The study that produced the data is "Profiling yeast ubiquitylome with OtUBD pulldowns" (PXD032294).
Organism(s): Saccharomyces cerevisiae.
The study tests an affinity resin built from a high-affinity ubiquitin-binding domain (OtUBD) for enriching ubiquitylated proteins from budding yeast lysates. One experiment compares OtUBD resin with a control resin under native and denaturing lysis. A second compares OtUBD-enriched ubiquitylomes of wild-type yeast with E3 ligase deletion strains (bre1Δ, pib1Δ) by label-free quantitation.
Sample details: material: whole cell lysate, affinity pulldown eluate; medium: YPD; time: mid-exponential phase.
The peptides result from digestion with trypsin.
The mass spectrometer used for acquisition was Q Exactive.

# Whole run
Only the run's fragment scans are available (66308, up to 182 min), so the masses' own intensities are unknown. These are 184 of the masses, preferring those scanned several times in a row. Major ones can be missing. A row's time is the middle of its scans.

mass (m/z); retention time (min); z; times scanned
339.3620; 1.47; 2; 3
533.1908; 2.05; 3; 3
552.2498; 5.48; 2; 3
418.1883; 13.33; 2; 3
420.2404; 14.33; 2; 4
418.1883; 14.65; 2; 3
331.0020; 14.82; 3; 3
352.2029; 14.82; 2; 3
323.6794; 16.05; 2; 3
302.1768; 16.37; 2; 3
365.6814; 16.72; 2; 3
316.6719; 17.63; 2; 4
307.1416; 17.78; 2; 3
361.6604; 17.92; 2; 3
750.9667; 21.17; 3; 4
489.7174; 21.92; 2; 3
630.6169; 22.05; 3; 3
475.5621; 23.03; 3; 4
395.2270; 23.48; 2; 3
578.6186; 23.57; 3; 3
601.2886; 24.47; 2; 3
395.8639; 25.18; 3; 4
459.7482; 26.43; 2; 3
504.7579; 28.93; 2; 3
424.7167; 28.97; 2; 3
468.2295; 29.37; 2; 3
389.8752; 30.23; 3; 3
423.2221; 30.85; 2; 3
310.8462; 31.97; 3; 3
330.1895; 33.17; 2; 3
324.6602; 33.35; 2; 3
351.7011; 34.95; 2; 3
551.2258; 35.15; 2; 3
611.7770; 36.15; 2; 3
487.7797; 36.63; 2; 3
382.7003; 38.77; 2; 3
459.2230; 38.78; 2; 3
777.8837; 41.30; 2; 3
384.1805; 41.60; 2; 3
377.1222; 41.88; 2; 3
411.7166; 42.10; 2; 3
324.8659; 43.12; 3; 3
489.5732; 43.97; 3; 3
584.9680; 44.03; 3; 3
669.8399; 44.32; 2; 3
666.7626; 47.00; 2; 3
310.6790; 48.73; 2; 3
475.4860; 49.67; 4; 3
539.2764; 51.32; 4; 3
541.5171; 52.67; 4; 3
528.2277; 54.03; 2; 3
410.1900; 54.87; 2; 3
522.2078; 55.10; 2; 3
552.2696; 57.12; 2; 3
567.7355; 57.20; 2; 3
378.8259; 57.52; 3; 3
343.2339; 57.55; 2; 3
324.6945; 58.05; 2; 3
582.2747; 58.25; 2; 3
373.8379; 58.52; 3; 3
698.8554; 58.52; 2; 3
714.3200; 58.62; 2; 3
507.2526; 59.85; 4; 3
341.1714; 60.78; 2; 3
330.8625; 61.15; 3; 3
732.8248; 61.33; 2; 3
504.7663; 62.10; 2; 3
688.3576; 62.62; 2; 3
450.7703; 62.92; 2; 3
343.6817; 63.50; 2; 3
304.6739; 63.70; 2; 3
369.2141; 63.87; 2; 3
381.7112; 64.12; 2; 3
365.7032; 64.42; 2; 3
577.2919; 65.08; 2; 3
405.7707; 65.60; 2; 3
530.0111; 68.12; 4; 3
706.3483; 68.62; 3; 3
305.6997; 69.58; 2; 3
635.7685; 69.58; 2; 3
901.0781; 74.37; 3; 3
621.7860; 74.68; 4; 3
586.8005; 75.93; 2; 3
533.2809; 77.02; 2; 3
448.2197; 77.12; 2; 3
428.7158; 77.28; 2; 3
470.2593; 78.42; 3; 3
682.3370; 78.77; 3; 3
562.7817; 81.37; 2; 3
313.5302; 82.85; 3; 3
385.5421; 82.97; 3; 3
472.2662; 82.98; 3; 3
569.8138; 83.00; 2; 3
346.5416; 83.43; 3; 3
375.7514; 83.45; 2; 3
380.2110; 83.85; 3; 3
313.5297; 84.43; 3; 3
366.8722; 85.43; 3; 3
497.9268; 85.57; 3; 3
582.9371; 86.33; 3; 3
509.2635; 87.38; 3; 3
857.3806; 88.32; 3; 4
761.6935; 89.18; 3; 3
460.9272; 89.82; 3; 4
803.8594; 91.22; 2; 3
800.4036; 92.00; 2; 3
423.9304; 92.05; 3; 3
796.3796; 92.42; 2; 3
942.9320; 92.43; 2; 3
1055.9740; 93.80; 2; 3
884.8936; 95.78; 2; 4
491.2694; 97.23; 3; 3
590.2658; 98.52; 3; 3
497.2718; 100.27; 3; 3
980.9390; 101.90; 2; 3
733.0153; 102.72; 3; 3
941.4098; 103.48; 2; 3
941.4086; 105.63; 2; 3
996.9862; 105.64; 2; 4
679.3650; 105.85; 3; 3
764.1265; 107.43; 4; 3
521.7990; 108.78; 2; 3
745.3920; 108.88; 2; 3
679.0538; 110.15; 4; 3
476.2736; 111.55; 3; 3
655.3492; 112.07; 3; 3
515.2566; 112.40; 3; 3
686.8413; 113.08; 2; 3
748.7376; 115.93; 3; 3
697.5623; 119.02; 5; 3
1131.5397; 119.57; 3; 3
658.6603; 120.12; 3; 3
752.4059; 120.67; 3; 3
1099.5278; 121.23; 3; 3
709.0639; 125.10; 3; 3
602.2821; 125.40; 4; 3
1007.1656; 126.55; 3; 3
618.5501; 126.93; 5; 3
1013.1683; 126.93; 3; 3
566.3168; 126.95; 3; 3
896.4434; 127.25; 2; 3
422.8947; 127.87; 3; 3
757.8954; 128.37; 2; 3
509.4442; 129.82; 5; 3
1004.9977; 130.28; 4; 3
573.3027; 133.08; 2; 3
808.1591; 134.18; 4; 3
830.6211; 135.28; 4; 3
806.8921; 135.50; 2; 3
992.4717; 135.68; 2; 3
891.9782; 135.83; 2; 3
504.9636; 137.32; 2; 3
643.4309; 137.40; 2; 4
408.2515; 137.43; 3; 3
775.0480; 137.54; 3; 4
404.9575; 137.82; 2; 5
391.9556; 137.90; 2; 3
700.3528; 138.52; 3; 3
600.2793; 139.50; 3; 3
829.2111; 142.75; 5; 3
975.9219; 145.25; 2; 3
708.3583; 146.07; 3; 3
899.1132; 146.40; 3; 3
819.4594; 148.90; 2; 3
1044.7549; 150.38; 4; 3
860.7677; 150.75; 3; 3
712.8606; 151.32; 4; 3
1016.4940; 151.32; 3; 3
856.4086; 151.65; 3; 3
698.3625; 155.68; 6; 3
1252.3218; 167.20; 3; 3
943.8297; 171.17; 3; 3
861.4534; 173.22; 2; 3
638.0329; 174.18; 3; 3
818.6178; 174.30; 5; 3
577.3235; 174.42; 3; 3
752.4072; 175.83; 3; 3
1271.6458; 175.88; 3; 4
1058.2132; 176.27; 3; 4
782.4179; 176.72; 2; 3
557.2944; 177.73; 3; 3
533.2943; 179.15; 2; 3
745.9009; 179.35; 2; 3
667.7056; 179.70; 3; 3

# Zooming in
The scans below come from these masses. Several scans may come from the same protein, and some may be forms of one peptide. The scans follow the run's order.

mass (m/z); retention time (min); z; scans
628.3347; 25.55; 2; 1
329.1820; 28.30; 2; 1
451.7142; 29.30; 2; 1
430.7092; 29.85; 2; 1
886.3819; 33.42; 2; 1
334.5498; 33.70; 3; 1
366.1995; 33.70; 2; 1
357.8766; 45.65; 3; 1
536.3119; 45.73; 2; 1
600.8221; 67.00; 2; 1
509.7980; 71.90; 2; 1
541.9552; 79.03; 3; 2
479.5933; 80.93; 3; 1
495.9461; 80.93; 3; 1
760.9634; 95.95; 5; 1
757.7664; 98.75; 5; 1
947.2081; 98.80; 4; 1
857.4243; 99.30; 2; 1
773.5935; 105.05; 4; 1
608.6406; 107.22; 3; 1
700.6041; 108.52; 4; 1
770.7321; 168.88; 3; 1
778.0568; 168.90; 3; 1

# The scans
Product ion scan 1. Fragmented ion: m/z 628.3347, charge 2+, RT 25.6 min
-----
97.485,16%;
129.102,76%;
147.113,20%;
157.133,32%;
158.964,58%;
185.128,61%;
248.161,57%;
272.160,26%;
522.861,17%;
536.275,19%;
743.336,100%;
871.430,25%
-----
Interpreted peaks:
147.11: y1 +K
248.16: y2 +T
743.34: y6
871.43: y7 +K
536.28: y9(2+) +SL
185.13: b2 +IA
272.16: b3 +S
129.10: y1-H2O
157.13: a2
Possible peptides:
* IASLKHDNETK | 0.99

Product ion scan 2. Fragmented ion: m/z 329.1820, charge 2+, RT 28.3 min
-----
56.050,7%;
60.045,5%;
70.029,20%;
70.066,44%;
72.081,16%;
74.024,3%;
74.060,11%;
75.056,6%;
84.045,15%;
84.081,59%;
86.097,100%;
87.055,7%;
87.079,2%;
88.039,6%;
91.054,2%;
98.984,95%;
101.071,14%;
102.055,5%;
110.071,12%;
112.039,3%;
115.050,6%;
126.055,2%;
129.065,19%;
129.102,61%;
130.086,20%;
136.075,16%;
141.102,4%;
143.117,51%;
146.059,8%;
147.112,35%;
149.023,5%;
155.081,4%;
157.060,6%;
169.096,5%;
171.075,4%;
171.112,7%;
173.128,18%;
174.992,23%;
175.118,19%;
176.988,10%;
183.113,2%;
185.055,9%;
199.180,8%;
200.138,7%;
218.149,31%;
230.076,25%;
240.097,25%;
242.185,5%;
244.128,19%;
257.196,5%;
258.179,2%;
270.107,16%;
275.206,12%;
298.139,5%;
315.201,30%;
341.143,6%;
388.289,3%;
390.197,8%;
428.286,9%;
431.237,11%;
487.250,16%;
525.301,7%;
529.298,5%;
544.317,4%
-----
Interpreted peaks:
147.11: y1 +K
218.15: y2 +A
390.20: y4 +GD
487.25: y5 +P
244.13: y5(2+)
171.11: b2 +GI
129.10: y1-H2O
130.09: y1-NH3
200.14: y2-H2O
143.12: a2
270.11: int. PGD
341.14: int. PGDA
70.07: P immonium
84.08: K-NH3 immonium
86.10: L/I immonium
88.04: D immonium
Possible peptides:
* GIPGDAK | 0.80

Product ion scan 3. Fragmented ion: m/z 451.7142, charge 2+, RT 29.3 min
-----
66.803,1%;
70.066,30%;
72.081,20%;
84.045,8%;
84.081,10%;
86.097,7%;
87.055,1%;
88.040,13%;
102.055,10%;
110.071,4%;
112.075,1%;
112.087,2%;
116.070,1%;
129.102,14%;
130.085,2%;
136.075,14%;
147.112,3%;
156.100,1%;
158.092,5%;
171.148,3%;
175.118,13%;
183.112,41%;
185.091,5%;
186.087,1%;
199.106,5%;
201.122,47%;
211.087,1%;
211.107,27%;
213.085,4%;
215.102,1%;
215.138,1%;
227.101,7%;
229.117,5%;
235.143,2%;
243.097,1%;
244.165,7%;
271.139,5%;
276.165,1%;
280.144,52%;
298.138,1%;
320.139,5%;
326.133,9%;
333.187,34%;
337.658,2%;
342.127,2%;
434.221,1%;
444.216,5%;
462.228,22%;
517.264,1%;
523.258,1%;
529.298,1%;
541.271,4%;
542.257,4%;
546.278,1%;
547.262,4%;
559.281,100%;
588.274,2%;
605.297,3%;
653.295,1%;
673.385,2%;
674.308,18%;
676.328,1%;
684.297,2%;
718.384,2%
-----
Interpreted peaks:
175.12: y1 +R
276.17: y2 +T
333.19: y3 +G
462.23: y4 +E
559.28: y5 +P
280.14: y5(2+)
674.31: y6 +D
337.66: y6(2+)
229.12: b2 +EV
158.09: y1-NH3
444.22: y4-H2O
541.27: y5-H2O
542.26: y5-NH3
271.14: y5-H2O(2+)
211.11: b2-H2O
326.13: b3-H2O
102.06: a1
201.12: a2
185.09: int. DP-CO
199.11: int. PE-CO
213.09: int. DP
215.10: int. VD
227.10: int. PE
342.13: int. DPE
70.07: P immonium
72.08: V immonium
84.05: E-H2O immonium
88.04: D immonium
112.09: R-NH3 immonium
Possible peptides:
* EVDPEGTR | 0.99

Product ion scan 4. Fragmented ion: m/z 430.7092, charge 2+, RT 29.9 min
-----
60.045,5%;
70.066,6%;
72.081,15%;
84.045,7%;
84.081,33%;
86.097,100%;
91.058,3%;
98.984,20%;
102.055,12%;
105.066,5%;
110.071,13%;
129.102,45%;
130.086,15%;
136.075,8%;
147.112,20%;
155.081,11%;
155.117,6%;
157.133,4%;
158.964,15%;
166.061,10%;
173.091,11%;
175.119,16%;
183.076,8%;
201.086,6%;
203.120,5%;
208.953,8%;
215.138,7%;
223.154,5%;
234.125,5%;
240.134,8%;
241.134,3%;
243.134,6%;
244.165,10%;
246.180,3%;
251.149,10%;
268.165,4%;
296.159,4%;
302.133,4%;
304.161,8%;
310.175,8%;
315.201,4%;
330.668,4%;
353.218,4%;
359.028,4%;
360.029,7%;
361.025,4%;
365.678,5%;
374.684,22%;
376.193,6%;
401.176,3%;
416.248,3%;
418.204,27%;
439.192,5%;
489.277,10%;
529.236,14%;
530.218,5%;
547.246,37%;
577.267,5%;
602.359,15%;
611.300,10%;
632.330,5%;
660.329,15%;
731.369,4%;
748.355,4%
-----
Interpreted peaks:
175.12: y1 +R
304.16: y2 +E
418.20: y3 +N
547.25: y4 +E
660.33: y5 +L
330.67: y5(2+)
731.37: y6 +A
201.09: b2 +EA
401.18: y3-NH3
529.24: y4-H2O
530.22: y4-NH3
183.08: b2-H2O
296.16: b3-H2O
102.06: a1
173.09: a2
84.05: E-H2O immonium
86.10: L/I immonium
Possible peptides:
* EALENER | 0.99

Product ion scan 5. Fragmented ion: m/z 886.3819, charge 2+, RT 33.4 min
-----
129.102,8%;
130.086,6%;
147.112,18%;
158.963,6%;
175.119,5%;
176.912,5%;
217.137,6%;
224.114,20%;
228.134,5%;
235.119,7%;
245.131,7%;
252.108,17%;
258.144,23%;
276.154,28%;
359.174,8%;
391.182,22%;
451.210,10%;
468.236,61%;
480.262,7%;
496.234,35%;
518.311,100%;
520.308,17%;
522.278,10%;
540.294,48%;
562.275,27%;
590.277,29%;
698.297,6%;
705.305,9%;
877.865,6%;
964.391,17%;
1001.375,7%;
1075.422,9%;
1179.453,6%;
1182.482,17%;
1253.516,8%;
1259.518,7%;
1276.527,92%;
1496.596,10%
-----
Interpreted peaks:
147.11: y1 +K
276.15: y2 +E
391.18: y3 +D
590.28: y5 +AQ
705.31: y6 +D
964.39: y9 +GSD
1276.53: y12 +PSQ
245.13: b2 +ML
359.17: b3 +N
496.23: b4 +H
1182.48: b11
1253.52: b12 +A
1496.60: b14 +QD
129.10: y1-H2O
130.09: y1-NH3
258.14: y2-H2O
1075.42: y10-NH3
698.30: y13-H2O(2+)
217.14: a2
468.24: a4
877.87: precursor-NH3(2+)
224.11: int. NH-CO
228.13: int. LN
235.12: int. HP
252.11: int. NH
Possible peptides:
* MLNHPSQGSDDAQDEK | 0.99

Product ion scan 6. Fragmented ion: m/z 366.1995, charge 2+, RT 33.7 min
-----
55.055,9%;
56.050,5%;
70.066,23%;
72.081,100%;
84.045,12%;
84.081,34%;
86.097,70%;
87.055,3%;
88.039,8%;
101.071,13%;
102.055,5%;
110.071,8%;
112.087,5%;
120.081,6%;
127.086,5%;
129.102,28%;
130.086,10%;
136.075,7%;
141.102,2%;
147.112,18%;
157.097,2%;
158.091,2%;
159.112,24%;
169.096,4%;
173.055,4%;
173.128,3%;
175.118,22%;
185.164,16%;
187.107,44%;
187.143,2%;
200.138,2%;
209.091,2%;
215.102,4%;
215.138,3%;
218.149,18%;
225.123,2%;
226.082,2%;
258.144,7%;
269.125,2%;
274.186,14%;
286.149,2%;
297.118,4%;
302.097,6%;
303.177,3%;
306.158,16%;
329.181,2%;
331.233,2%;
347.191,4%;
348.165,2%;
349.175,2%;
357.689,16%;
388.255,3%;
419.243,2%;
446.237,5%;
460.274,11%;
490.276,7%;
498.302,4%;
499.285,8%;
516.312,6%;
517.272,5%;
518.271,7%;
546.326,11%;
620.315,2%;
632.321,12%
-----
Interpreted peaks:
147.11: y1 +K
218.15: y2 +A
347.19: y3 +E
460.27: y4 +I
173.06: b2 +DG
129.10: y1-H2O
130.09: y1-NH3
200.14: y2-H2O
329.18: y3-H2O
88.04: a1
357.69: precursor-NH3(2+)
72.08: V immonium
84.05: E-H2O immonium
84.08: K-NH3 immonium
86.10: L/I immonium
102.06: E immonium
Possible peptides:
* DGVIEAK | 0.85

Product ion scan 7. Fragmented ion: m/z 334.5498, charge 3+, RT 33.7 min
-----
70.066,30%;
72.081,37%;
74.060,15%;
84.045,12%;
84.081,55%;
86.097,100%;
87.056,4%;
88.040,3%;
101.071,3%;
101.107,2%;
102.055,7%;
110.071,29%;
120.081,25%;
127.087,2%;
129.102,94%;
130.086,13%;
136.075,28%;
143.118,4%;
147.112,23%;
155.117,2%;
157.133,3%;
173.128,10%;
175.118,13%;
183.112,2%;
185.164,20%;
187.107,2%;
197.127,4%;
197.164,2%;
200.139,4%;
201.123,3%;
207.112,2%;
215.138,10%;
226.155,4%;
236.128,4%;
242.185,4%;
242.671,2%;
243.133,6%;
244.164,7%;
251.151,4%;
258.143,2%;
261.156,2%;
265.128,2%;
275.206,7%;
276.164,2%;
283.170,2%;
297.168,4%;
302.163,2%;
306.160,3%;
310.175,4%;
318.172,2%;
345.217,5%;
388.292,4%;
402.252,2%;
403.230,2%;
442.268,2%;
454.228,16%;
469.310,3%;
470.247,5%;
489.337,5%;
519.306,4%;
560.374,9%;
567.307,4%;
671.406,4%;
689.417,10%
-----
Interpreted peaks:
147.11: y1 +K
74.06: y1(2+)
275.21: y2 +K
388.29: y3 +L
489.34: y4 +T
560.37: y5 +A
689.42: y6 +E
345.22: y6(2+)
200.14: b2 +AK
442.27: b4 +IE
129.10: y1-H2O
130.09: y1-NH3
671.41: y6-H2O
183.11: b2-NH3
84.05: E-H2O immonium
84.08: K-NH3 immonium
86.10: L/I immonium
101.11: K immonium
102.06: E immonium
Possible peptides:
* AKIEATLKK | 0.99

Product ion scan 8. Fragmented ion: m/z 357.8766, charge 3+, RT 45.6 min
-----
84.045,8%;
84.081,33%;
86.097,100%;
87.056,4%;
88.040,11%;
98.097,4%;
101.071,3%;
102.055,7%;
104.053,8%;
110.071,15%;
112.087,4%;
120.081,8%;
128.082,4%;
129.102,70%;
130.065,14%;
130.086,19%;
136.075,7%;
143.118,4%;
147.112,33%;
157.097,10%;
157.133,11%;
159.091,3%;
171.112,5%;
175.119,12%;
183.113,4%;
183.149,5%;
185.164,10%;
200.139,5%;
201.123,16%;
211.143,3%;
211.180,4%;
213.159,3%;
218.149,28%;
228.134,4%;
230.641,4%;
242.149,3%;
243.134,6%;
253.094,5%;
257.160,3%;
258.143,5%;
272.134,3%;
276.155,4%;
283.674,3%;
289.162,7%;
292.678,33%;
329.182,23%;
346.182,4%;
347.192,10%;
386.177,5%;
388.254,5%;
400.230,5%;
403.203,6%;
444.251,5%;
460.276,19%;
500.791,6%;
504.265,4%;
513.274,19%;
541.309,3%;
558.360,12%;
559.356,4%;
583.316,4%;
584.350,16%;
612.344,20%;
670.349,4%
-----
Compared with scan 6, this peptide measures about 340.22 Da heavier. Recurring here: that scan's y1, y2, y3 and y4. Moved by the same mass: scan 6's b2 to 513.27 (b5 here).
Interpreted peaks:
147.11: y1 +K
218.15: y2 +A
347.19: y3 +E
460.28: y4 +I
230.64: y4(2+)
444.25: y8(2+)
500.79: y9(2+) +I
513.27: b5
612.34: b6 +V
129.10: y1-H2O
130.09: y1-NH3
200.14: y2-H2O
201.12: y2-NH3
329.18: y3-H2O
157.13: a2
584.35: a6
157.10: int. GV
185.16: int. VI-CO
213.16: int. VI
243.13: int. IE
272.13: int. RD
84.05: E-H2O immonium
84.08: K-NH3 immonium
86.10: L/I immonium
88.04: D immonium
102.06: E immonium
112.09: R-NH3 immonium
Possible peptides:
* AIRDGVIEAK | 0.99

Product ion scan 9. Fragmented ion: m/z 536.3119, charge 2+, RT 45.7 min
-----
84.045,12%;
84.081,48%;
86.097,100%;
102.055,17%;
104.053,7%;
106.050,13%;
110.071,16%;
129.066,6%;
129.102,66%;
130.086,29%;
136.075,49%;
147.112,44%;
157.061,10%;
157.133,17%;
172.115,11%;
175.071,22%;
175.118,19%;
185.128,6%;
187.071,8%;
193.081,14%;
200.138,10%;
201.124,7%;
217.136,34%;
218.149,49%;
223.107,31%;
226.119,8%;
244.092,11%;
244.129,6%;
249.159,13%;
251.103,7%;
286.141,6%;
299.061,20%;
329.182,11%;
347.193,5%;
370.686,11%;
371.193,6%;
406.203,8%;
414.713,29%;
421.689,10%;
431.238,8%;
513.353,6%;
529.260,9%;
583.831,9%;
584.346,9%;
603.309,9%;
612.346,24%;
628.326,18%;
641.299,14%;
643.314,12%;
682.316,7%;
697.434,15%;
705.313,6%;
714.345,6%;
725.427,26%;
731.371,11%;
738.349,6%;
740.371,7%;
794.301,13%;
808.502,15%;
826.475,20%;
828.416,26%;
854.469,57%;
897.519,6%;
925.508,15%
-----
The same neutral mass as scan 8, in a different charge state and at about the same time. Recurring here: that scan's b6, y1, y2 and y3.
Interpreted peaks:
147.11: y1 +K
218.15: y2 +A
347.19: y3 +E
185.13: b2 +AI
612.35: b6
725.43: b7 +I
854.47: b8 +E
925.51: b9 +A
129.10: y1-H2O
130.09: y1-NH3
200.14: y2-H2O
201.12: y2-NH3
329.18: y3-H2O
157.13: a2
584.35: a6
697.43: a7
826.48: a8
897.52: a9
84.05: E-H2O immonium
84.08: K-NH3 immonium
86.10: L/I immonium
102.06: E immonium
Possible peptides:
* AIRDGVIEAK | 0.99

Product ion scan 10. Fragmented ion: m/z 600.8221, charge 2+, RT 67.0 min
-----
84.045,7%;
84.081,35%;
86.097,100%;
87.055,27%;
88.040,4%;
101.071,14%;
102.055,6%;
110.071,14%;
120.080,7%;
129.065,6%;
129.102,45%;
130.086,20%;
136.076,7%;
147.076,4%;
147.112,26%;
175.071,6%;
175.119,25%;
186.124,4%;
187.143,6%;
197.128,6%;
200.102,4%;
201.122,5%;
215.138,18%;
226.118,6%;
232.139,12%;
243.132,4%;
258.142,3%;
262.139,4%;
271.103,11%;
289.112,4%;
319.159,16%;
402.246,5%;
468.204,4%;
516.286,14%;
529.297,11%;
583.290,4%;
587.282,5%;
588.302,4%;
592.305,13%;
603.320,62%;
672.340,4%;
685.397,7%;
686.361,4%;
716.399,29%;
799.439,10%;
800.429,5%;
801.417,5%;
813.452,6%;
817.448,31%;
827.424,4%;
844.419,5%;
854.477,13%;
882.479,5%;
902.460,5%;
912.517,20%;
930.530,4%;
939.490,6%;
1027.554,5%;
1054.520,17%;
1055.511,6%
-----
Interpreted peaks:
147.11: y1 +K
262.14: y2 +D
319.16: y3 +G
529.30: y5 +PI
685.40: y6 +R
813.45: y7 +Q
672.34: b5
882.48: b7 +PI
939.49: b8 +G
1054.52: b9 +D
129.10: y1-H2O
130.09: y1-NH3
84.05: a1
592.31: precursor-NH3(2+)
84.08: K-NH3 immonium
86.10: L/I immonium
88.04: D immonium
101.07: Q immonium
136.08: Y immonium
Possible peptides:
* [-17.0265]-QYIQRPIGDK | 0.99

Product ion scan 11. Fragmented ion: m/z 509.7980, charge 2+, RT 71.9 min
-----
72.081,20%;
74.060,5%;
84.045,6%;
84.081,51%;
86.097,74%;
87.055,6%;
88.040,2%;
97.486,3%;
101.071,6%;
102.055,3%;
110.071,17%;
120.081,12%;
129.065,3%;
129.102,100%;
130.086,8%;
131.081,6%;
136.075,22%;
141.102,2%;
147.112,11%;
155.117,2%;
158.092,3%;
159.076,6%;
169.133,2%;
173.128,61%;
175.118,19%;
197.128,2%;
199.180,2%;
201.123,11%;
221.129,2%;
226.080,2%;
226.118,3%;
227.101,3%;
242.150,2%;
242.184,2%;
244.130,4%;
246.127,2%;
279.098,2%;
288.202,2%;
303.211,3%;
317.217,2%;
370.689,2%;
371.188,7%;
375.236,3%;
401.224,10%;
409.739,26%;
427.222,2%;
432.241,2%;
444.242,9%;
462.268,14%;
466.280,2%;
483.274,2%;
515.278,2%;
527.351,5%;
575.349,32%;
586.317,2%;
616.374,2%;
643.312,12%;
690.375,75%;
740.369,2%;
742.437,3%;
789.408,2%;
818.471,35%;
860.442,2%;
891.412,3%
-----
Interpreted peaks:
175.12: y1 +R
288.20: y2 +L
375.24: y3 +S
462.27: y4 +S
575.35: y5 +L
690.38: y6 +D
818.47: y7 +K
409.74: y7(2+)
466.28: y8(2+) +L
201.12: b2 +SL
444.24: b4 +KD
158.09: y1-NH3
401.22: y7-NH3(2+)
427.22: b4-NH3
173.13: a2
242.18: int. LK
244.13: int. KD
84.08: K-NH3 immonium
86.10: L/I immonium
88.04: D immonium
Possible peptides:
* SLKDLSSLR | 0.99

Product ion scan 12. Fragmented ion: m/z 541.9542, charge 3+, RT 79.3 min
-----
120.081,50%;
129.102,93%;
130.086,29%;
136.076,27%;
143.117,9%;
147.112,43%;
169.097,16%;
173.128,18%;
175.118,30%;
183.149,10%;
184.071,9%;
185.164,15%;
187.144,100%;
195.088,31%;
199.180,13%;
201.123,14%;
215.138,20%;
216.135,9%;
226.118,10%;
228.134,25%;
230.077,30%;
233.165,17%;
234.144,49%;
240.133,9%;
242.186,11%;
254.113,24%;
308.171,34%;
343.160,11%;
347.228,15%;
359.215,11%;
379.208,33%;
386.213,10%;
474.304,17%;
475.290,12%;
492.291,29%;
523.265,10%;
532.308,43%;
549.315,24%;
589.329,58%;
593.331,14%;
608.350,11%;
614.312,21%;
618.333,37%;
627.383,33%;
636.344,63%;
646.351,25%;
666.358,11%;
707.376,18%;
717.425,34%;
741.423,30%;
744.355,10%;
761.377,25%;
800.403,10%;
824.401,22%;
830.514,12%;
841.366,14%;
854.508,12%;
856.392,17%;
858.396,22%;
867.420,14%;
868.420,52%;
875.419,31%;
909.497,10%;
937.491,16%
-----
Interpreted peaks:
147.11: y1 +K
234.14: y2 +S
347.23: y3 +I
475.29: y5 +GA
532.31: y6 +G
646.35: y7 +N
761.38: y8 +D
875.42: y9 +N
195.09: b2 +GH
308.17: b3 +L
379.21: b4 +A
492.29: b5 +L
549.32: b6 +G
636.34: b7 +S
129.10: y1-H2O
130.09: y1-NH3
216.14: y2-H2O
201.12: y4-NH3(2+)
744.36: y8-NH3
858.40: y9-NH3
614.31: y13-H2O(2+)
618.33: b7-H2O
608.35: a7
343.16: int. LND
Possible peptides:
* GHLALGSLNDNGGAISK | 0.99

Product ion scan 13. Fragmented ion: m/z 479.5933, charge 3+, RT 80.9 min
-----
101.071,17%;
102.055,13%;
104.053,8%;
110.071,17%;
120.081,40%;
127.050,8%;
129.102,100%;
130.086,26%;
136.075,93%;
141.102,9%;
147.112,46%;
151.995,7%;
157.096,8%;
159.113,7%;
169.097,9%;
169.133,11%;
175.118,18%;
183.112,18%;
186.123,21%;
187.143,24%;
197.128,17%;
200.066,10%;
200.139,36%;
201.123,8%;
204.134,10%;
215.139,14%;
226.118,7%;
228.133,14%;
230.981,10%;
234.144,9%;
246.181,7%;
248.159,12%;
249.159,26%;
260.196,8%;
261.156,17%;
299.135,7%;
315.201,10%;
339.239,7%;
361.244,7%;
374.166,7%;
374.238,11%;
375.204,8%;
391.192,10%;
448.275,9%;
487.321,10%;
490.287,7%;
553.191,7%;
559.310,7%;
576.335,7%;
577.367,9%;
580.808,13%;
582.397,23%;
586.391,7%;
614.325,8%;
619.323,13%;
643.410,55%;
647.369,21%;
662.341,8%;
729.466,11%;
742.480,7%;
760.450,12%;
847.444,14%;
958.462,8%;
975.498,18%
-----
Interpreted peaks:
147.11: y1 +K
248.16: y2 +T
361.24: y3 +L
490.29: y4 +E
619.32: y5 +E
847.44: y7 +DI
975.50: y8 +Q
580.81: y10(2+) +GK
662.34: y11(2+) +Y
129.10: y1-H2O
130.09: y1-NH3
958.46: y8-NH3
249.16: a2
101.07: Q immonium
102.06: E immonium
136.08: Y immonium
Possible peptides:
* LYGKQDIEELTK | 0.99

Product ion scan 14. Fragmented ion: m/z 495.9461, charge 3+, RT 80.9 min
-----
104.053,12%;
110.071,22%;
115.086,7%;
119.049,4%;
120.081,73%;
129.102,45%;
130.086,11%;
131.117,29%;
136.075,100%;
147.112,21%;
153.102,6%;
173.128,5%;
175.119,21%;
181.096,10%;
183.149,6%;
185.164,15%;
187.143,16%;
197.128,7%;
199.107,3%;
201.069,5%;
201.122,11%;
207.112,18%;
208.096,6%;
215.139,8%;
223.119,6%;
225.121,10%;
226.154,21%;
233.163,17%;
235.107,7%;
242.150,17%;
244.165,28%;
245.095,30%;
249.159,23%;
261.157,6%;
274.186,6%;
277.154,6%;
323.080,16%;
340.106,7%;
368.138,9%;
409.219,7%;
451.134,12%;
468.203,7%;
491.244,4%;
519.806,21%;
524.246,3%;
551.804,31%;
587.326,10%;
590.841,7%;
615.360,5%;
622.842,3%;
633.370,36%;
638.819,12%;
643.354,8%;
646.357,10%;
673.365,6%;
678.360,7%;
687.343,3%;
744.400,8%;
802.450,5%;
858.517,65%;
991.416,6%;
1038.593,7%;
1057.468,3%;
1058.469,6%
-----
Interpreted peaks:
175.12: y1 +R
633.37: y5
858.52: y7 +PK
551.80: y9(2+) +PM[+15.9949]
587.33: y10(2+) +A
622.84: y11(2+) +A
242.15: b2 +LQ
615.36: y5-H2O
519.81: y9-CH4SO(2+)
590.84: y11-CH4SO(2+)
678.36: y12-NH3(2+)
225.12: b2-NH3
104.05: M immonium
120.08: F immonium
Possible peptides:
* LQAAPM[+15.9949]PKPTLFR | 0.99

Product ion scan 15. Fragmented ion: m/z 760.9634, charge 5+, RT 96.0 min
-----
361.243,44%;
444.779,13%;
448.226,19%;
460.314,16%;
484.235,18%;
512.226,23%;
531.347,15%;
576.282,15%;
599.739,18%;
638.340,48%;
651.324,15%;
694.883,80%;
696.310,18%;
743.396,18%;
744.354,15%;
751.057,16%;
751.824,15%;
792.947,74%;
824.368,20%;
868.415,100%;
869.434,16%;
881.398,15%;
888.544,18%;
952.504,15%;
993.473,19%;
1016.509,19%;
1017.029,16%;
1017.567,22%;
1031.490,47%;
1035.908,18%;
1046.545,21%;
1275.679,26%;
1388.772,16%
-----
Interpreted peaks:
361.24: y3 +TLK
460.31: y4 +V
531.35: y5 +A
888.54: y8 +KTQ
444.78: y8(2+)
1275.68: y11 +EEE
638.34: y11(2+)
1388.77: y12 +I
694.88: y12(2+)
792.95: y14(2+) +PV
952.50: y17(2+) +GDF
512.23: b4
696.31: b6 +PS
824.37: b7 +Q
881.40: b8 +G
599.74: b11(2+) +SDD
448.23: b4-CH4SO
484.24: a4
Possible peptides:
* M[+15.9949]LNHPSQGSDDAQDEKQGDFPVIEEEKTQAVTLK | 0.90

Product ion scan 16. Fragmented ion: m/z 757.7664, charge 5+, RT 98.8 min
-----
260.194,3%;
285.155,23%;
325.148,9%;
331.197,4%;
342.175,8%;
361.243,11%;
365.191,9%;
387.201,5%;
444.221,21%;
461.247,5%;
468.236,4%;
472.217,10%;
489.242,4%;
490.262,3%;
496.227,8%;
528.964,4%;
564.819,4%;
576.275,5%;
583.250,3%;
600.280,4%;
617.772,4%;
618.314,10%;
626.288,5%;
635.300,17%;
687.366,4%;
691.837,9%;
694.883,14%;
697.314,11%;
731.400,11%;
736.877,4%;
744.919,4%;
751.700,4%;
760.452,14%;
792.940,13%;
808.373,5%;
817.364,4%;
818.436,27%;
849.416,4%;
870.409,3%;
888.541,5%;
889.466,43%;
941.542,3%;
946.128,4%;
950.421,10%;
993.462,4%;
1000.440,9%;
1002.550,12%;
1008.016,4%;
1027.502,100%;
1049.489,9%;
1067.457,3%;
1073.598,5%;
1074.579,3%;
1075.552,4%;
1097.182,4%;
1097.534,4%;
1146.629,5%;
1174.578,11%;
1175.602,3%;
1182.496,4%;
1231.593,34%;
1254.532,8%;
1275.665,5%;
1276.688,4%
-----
Compared with scan 15, the neutral mass is about 15.99 Da lighter. The peaks in common include that scan's y3, y8, y11, y12(2+) and y14(2+). Shifted by that mass: that scan's b7 to 808.37.
Interpreted peaks:
260.19: y2 +LK
361.24: y3 +T
760.45: y7
888.54: y8 +K
1146.63: y10 +EE
1275.67: y11 +E
694.88: y12(2+) +I
792.94: y14(2+) +PV
528.96: y14(3+)
1097.18: y30(3+)
496.23: b4
808.37: b7 +PSQ
1067.46: b10 +GSD
1182.50: b11 +D
564.82: y10-H2O(2+)
1008.02: y18-NH3(2+)
468.24: a4
Possible peptides:
* MLNHPSQGSDDAQDEKQGDFPVIEEEKTQAVTLK | 0.90

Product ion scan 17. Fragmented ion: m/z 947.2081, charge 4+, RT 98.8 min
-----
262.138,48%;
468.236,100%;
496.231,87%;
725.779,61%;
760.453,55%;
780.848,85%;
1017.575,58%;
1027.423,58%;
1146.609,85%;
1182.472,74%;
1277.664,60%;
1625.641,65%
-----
Interpreted peaks:
760.45: y7
496.23: b4
1182.47: b11
1625.64: b15
1027.42: b19(2+)
468.24: a4
Possible peptides:
* MLNHPSQGSDDAQDEKQGDFPVIEEEKTQAVTLK picked at isotope +1 | 0.60

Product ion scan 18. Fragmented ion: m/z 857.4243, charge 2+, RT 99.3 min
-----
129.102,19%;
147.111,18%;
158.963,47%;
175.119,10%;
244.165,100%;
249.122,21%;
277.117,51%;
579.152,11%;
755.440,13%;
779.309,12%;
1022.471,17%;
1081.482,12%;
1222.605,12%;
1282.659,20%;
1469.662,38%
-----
Interpreted peaks:
147.11: y1 +K
244.17: y2 +P
1222.61: y11
277.12: b2 +EF
1022.47: b9
1469.66: b13
129.10: y1-H2O
249.12: a2
Possible peptides:
* EFLTTVSDEGFKDPK picked at isotope +1 | 0.90

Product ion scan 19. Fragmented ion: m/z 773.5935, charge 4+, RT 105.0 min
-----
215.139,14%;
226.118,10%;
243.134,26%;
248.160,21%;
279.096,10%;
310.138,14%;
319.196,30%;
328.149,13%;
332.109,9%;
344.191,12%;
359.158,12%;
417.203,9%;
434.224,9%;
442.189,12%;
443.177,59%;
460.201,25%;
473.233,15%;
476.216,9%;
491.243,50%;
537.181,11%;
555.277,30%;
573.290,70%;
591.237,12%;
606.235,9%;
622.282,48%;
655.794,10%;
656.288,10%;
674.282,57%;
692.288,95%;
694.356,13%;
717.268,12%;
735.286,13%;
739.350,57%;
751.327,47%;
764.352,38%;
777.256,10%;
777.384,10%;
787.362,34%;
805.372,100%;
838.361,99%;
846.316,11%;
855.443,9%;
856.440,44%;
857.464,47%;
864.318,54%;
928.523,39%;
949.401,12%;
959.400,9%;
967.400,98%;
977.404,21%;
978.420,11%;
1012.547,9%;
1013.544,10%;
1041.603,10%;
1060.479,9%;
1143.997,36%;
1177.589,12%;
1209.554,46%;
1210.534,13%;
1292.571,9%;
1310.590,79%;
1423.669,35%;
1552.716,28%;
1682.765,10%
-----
Interpreted peaks:
248.16: y2 +TK
319.20: y3 +A
434.22: y4 +D
491.24: y5 +G
622.28: y6 +M
751.33: y7 +E
838.36: y8 +S
967.40: y9 +E
1310.59: y11 +TK[+114.0317]
655.79: y11(2+)
1423.67: y12 +I
1552.72: y13 +E
1144.00: y19(2+)
476.22: b4
591.24: b5 +D
692.29: b6 +T
805.37: b7 +I
417.20: y4-NH3
473.23: y5-H2O
949.40: y9-H2O
1292.57: y11-H2O
674.28: b6-H2O
787.36: b7-H2O
777.38: a7
215.14: int. TI
243.13: int. EI
279.10: int. DY
310.14: int. PTE-H2O
328.15: int. PTE
332.11: int. DDT
359.16: int. KDD
443.18: int. PTED
460.20: int. KDDT
537.18: int. EDYE
606.24: int. PTEDY
735.29: int. PTEDYE
Possible peptides:
* TMKDDTIPTEDYEEITK[+114.0317]ESEMGDATK | 0.85

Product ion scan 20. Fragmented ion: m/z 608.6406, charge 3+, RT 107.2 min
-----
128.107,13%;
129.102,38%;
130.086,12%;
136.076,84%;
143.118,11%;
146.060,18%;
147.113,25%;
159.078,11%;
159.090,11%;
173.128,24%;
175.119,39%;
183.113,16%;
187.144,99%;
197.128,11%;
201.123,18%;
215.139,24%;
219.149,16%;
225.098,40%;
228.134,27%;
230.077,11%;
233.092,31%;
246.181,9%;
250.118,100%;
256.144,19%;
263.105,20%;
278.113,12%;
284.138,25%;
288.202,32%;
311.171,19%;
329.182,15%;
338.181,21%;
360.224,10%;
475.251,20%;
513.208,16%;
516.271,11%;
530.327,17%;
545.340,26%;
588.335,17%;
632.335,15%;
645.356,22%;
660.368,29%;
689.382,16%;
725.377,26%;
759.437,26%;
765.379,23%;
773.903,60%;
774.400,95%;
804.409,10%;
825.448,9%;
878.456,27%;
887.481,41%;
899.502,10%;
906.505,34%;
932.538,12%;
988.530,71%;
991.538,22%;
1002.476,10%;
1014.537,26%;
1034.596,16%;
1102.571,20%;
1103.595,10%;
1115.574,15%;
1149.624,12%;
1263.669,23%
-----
Interpreted peaks:
175.12: y1 +R
545.34: y4 +EIK
660.37: y5 +D
759.44: y6 +V
906.51: y7 +F
1034.60: y8 +K
1149.62: y9 +D
1263.67: y10 +N
632.34: y10(2+)
725.38: y11(2+) +W
773.90: y12(2+) +P
516.27: y12(3+)
278.11: b2 +NY
250.12: a2
513.21: int. PWND
136.08: Y immonium
159.09: W immonium
774.40: y12(2+)+i
Possible peptides:
* NYPWNDKFVDEIKR | 0.99

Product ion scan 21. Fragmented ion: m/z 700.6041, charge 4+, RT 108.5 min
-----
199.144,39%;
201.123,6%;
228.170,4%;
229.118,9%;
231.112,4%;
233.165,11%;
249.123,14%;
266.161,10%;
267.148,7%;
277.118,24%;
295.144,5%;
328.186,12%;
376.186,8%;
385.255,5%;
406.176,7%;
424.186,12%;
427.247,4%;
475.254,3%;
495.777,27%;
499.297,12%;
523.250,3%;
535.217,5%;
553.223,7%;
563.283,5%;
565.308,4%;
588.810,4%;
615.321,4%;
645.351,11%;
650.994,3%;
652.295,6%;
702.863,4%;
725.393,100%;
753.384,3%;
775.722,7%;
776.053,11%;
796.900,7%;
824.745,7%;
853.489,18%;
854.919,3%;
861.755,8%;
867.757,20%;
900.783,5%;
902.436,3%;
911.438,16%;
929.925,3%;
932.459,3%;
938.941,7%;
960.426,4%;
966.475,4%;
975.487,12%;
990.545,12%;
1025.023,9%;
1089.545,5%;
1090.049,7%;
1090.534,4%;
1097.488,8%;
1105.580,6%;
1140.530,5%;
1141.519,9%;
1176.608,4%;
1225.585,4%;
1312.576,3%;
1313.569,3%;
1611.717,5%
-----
Interpreted peaks:
385.26: y3 +PIR
499.30: y4 +N
725.39: y6 +PE
853.49: y7 +K
427.25: y7(2+)
990.55: y8 +H
495.78: y8(2+)
1105.58: y9 +D
1176.61: y10 +A
588.81: y10(2+)
645.35: y11(2+) +L
702.86: y12(2+) +D
753.38: y13(2+) +T
796.90: y14(2+) +S
911.44: y16(2+) +ND
975.49: y17(2+) +K
1025.02: y18(2+) +V
1089.55: y19(2+) +E
775.72: y20(3+) +F
824.75: y21(3+) +F
867.76: y22(3+) +E
900.78: y23(3+) +V
199.14: b2 +VV
328.19: b3 +E
475.25: b4 +F
902.44: y16-H2O(2+)
966.48: y17-H2O(2+)
201.12: int. VE-CO
228.17: int. VK
229.12: int. VE
249.12: int. EF-CO
266.16: int. HK
267.15: int. FF-CO
277.12: int. EF
295.14: int. FF
376.19: int. VEF
406.18: int. EFF-H2O
424.19: int. EFF
523.25: int. VEFF
776.05: y20(3+)+i
1090.05: y19(2+)+i
Possible peptides:
* VVEFFEVKNDSTDLADHKPENPIR | 0.99

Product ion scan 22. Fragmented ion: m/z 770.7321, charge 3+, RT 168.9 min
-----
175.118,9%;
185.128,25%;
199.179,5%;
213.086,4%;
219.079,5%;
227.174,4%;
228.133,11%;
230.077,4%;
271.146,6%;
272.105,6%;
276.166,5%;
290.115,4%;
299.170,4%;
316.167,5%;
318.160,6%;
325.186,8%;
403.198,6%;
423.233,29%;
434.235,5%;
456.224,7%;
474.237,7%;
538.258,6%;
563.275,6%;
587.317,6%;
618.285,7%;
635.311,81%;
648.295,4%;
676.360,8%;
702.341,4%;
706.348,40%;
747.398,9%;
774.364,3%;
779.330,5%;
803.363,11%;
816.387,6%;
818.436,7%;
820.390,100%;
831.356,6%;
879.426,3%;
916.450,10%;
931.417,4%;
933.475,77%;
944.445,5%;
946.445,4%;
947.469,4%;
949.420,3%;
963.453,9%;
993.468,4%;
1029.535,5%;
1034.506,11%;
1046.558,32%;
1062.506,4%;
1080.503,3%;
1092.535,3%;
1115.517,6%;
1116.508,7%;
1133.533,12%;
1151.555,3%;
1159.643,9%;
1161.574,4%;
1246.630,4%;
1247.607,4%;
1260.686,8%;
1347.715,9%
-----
Interpreted peaks:
175.12: y1 +R
276.17: y2 +T
423.23: y3 +F
538.26: y4 +D
635.31: y5 +P
318.16: y5(2+)
706.35: y6 +A
820.39: y7 +N
933.48: y8 +L
1046.56: y9 +I
1159.64: y10 +L
1260.69: y11 +T
1347.72: y12 +S
185.13: b2 +AI
316.17: b3 +M
403.20: b4 +S
474.24: b5 +A
587.32: b6 +L
702.34: b7 +D
816.39: b8 +N
963.45: b9 +F
618.29: y5-NH3
803.36: y7-NH3
916.45: y8-NH3
1029.54: y9-NH3
456.22: b5-H2O
1133.53: b11-H2O
199.18: int. LI-CO
213.09: int. PD
219.08: int. MS
227.17: int. LI
228.13: int. LN
230.08: int. DN
272.11: int. MSA-H2O
290.12: int. MSA
299.17: int. LNA
Possible peptides:
* AIMSALDNFSTLILNAPDFTR | 0.99

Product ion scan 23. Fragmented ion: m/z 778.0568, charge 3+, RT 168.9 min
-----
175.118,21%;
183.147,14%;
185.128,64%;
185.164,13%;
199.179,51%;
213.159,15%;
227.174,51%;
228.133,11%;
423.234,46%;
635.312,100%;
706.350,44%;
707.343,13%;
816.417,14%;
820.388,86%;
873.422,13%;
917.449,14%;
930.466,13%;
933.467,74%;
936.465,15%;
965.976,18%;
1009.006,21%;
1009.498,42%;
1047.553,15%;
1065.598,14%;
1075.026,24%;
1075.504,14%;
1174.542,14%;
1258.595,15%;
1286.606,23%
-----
Against scan 22, this peptide measures about 21.97 Da heavier. Recurring here: scan 22's b2, y1, y3, y5, y6, y7 and y8.
Interpreted peaks:
175.12: y1 +R
423.23: y3 +FT
635.31: y5 +PD
706.35: y6 +A
820.39: y7 +N
933.47: y8 +L
873.42: y15(2+)
1009.01: y18(2+) +SAL
185.13: b2 +AI
1286.61: b12
199.18: int. LI-CO
227.17: int. LI
228.13: int. LN
Possible peptides:
* AIMSALDNFSTLILNAPDFTR + a sodium ion in place of a proton (+21.982 Da) (site open) | 0.90

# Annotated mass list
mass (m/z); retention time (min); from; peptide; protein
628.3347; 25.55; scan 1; IASLKHDNETK; RPN3
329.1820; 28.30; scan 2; GIPGDAK (uncertain); FUI1, if the peptide is right
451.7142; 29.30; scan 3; EVDPEGTR; VPS1
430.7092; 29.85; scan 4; EALENER; VPS1 (or a close relative)
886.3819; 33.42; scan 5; MLNHPSQGSDDAQDEK; PTR2
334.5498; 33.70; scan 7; AKIEATLKK; VPS1
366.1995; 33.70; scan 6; DGVIEAK; RPN3
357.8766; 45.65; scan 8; AIRDGVIEAK; RPN3
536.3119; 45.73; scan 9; AIRDGVIEAK; RPN3
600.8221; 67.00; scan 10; [-17.0265]-QYIQRPIGDK; PTR2
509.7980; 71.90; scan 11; SLKDLSSLR; RPN3
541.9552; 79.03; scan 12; GHLALGSLNDNGGAISK; FUI1
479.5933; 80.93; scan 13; LYGKQDIEELTK; VPS1
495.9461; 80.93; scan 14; LQAAPM[+15.9949]PKPTLFR; DIC1
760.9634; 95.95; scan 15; M[+15.9949]LNHPSQGSDDAQDEKQGDFPVIEEEKTQAVTLK; PTR2
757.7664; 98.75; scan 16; MLNHPSQGSDDAQDEKQGDFPVIEEEKTQAVTLK; PTR2
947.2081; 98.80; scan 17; MLNHPSQGSDDAQDEKQGDFPVIEEEKTQAVTLK picked at isotope +1 (uncertain); PTR2, if the peptide is right
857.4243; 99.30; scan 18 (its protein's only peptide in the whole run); EFLTTVSDEGFKDPK picked at isotope +1; HUL5 (rests on one peptide)
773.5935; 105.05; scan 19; TMKDDTIPTEDYEEITK[+114.0317]ESEMGDATK; FUI1
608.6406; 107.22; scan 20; NYPWNDKFVDEIKR; PTR2
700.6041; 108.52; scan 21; VVEFFEVKNDSTDLADHKPENPIR; FUI1
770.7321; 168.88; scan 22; AIMSALDNFSTLILNAPDFTR; FUI1
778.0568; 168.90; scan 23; AIMSALDNFSTLILNAPDFTR with a sodium ion in place of a proton (+21.982 Da) (unlocalised); FUI1

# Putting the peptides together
- Scans 1, 6, 8, 9 and 11: 4 peptides of 26S proteasome regulatory subunit RPN3 (RPN3, P40016). These scans cover residues 56-64, 220-230 and 426-435 of its 523 residues.
- Scans 3, 4, 7 and 13: 4 peptides of Vacuolar protein sorting-associated protein 1 (VPS1, P21576). These scans cover residues 234-241, 292-298, 340-348 and 664-675 of its 704 residues. 1 of the peptides could also come from a close relative.
- Scans 5, 10, 15, 16 and 20: 4 peptides of Peptide transporter PTR2 (PTR2, P32901). These scans cover residues 1-34, 294-303 and 334-347 of its 601 residues. Scan 17 may belong here too.
- Scans 12, 19, 21, 22 and 23: 4 peptides of Uridine permease (FUI1, P38196). These scans cover residues 14-39, 75-98, 309-325 and 335-355 of its 639 residues. Scan 2 may belong here too.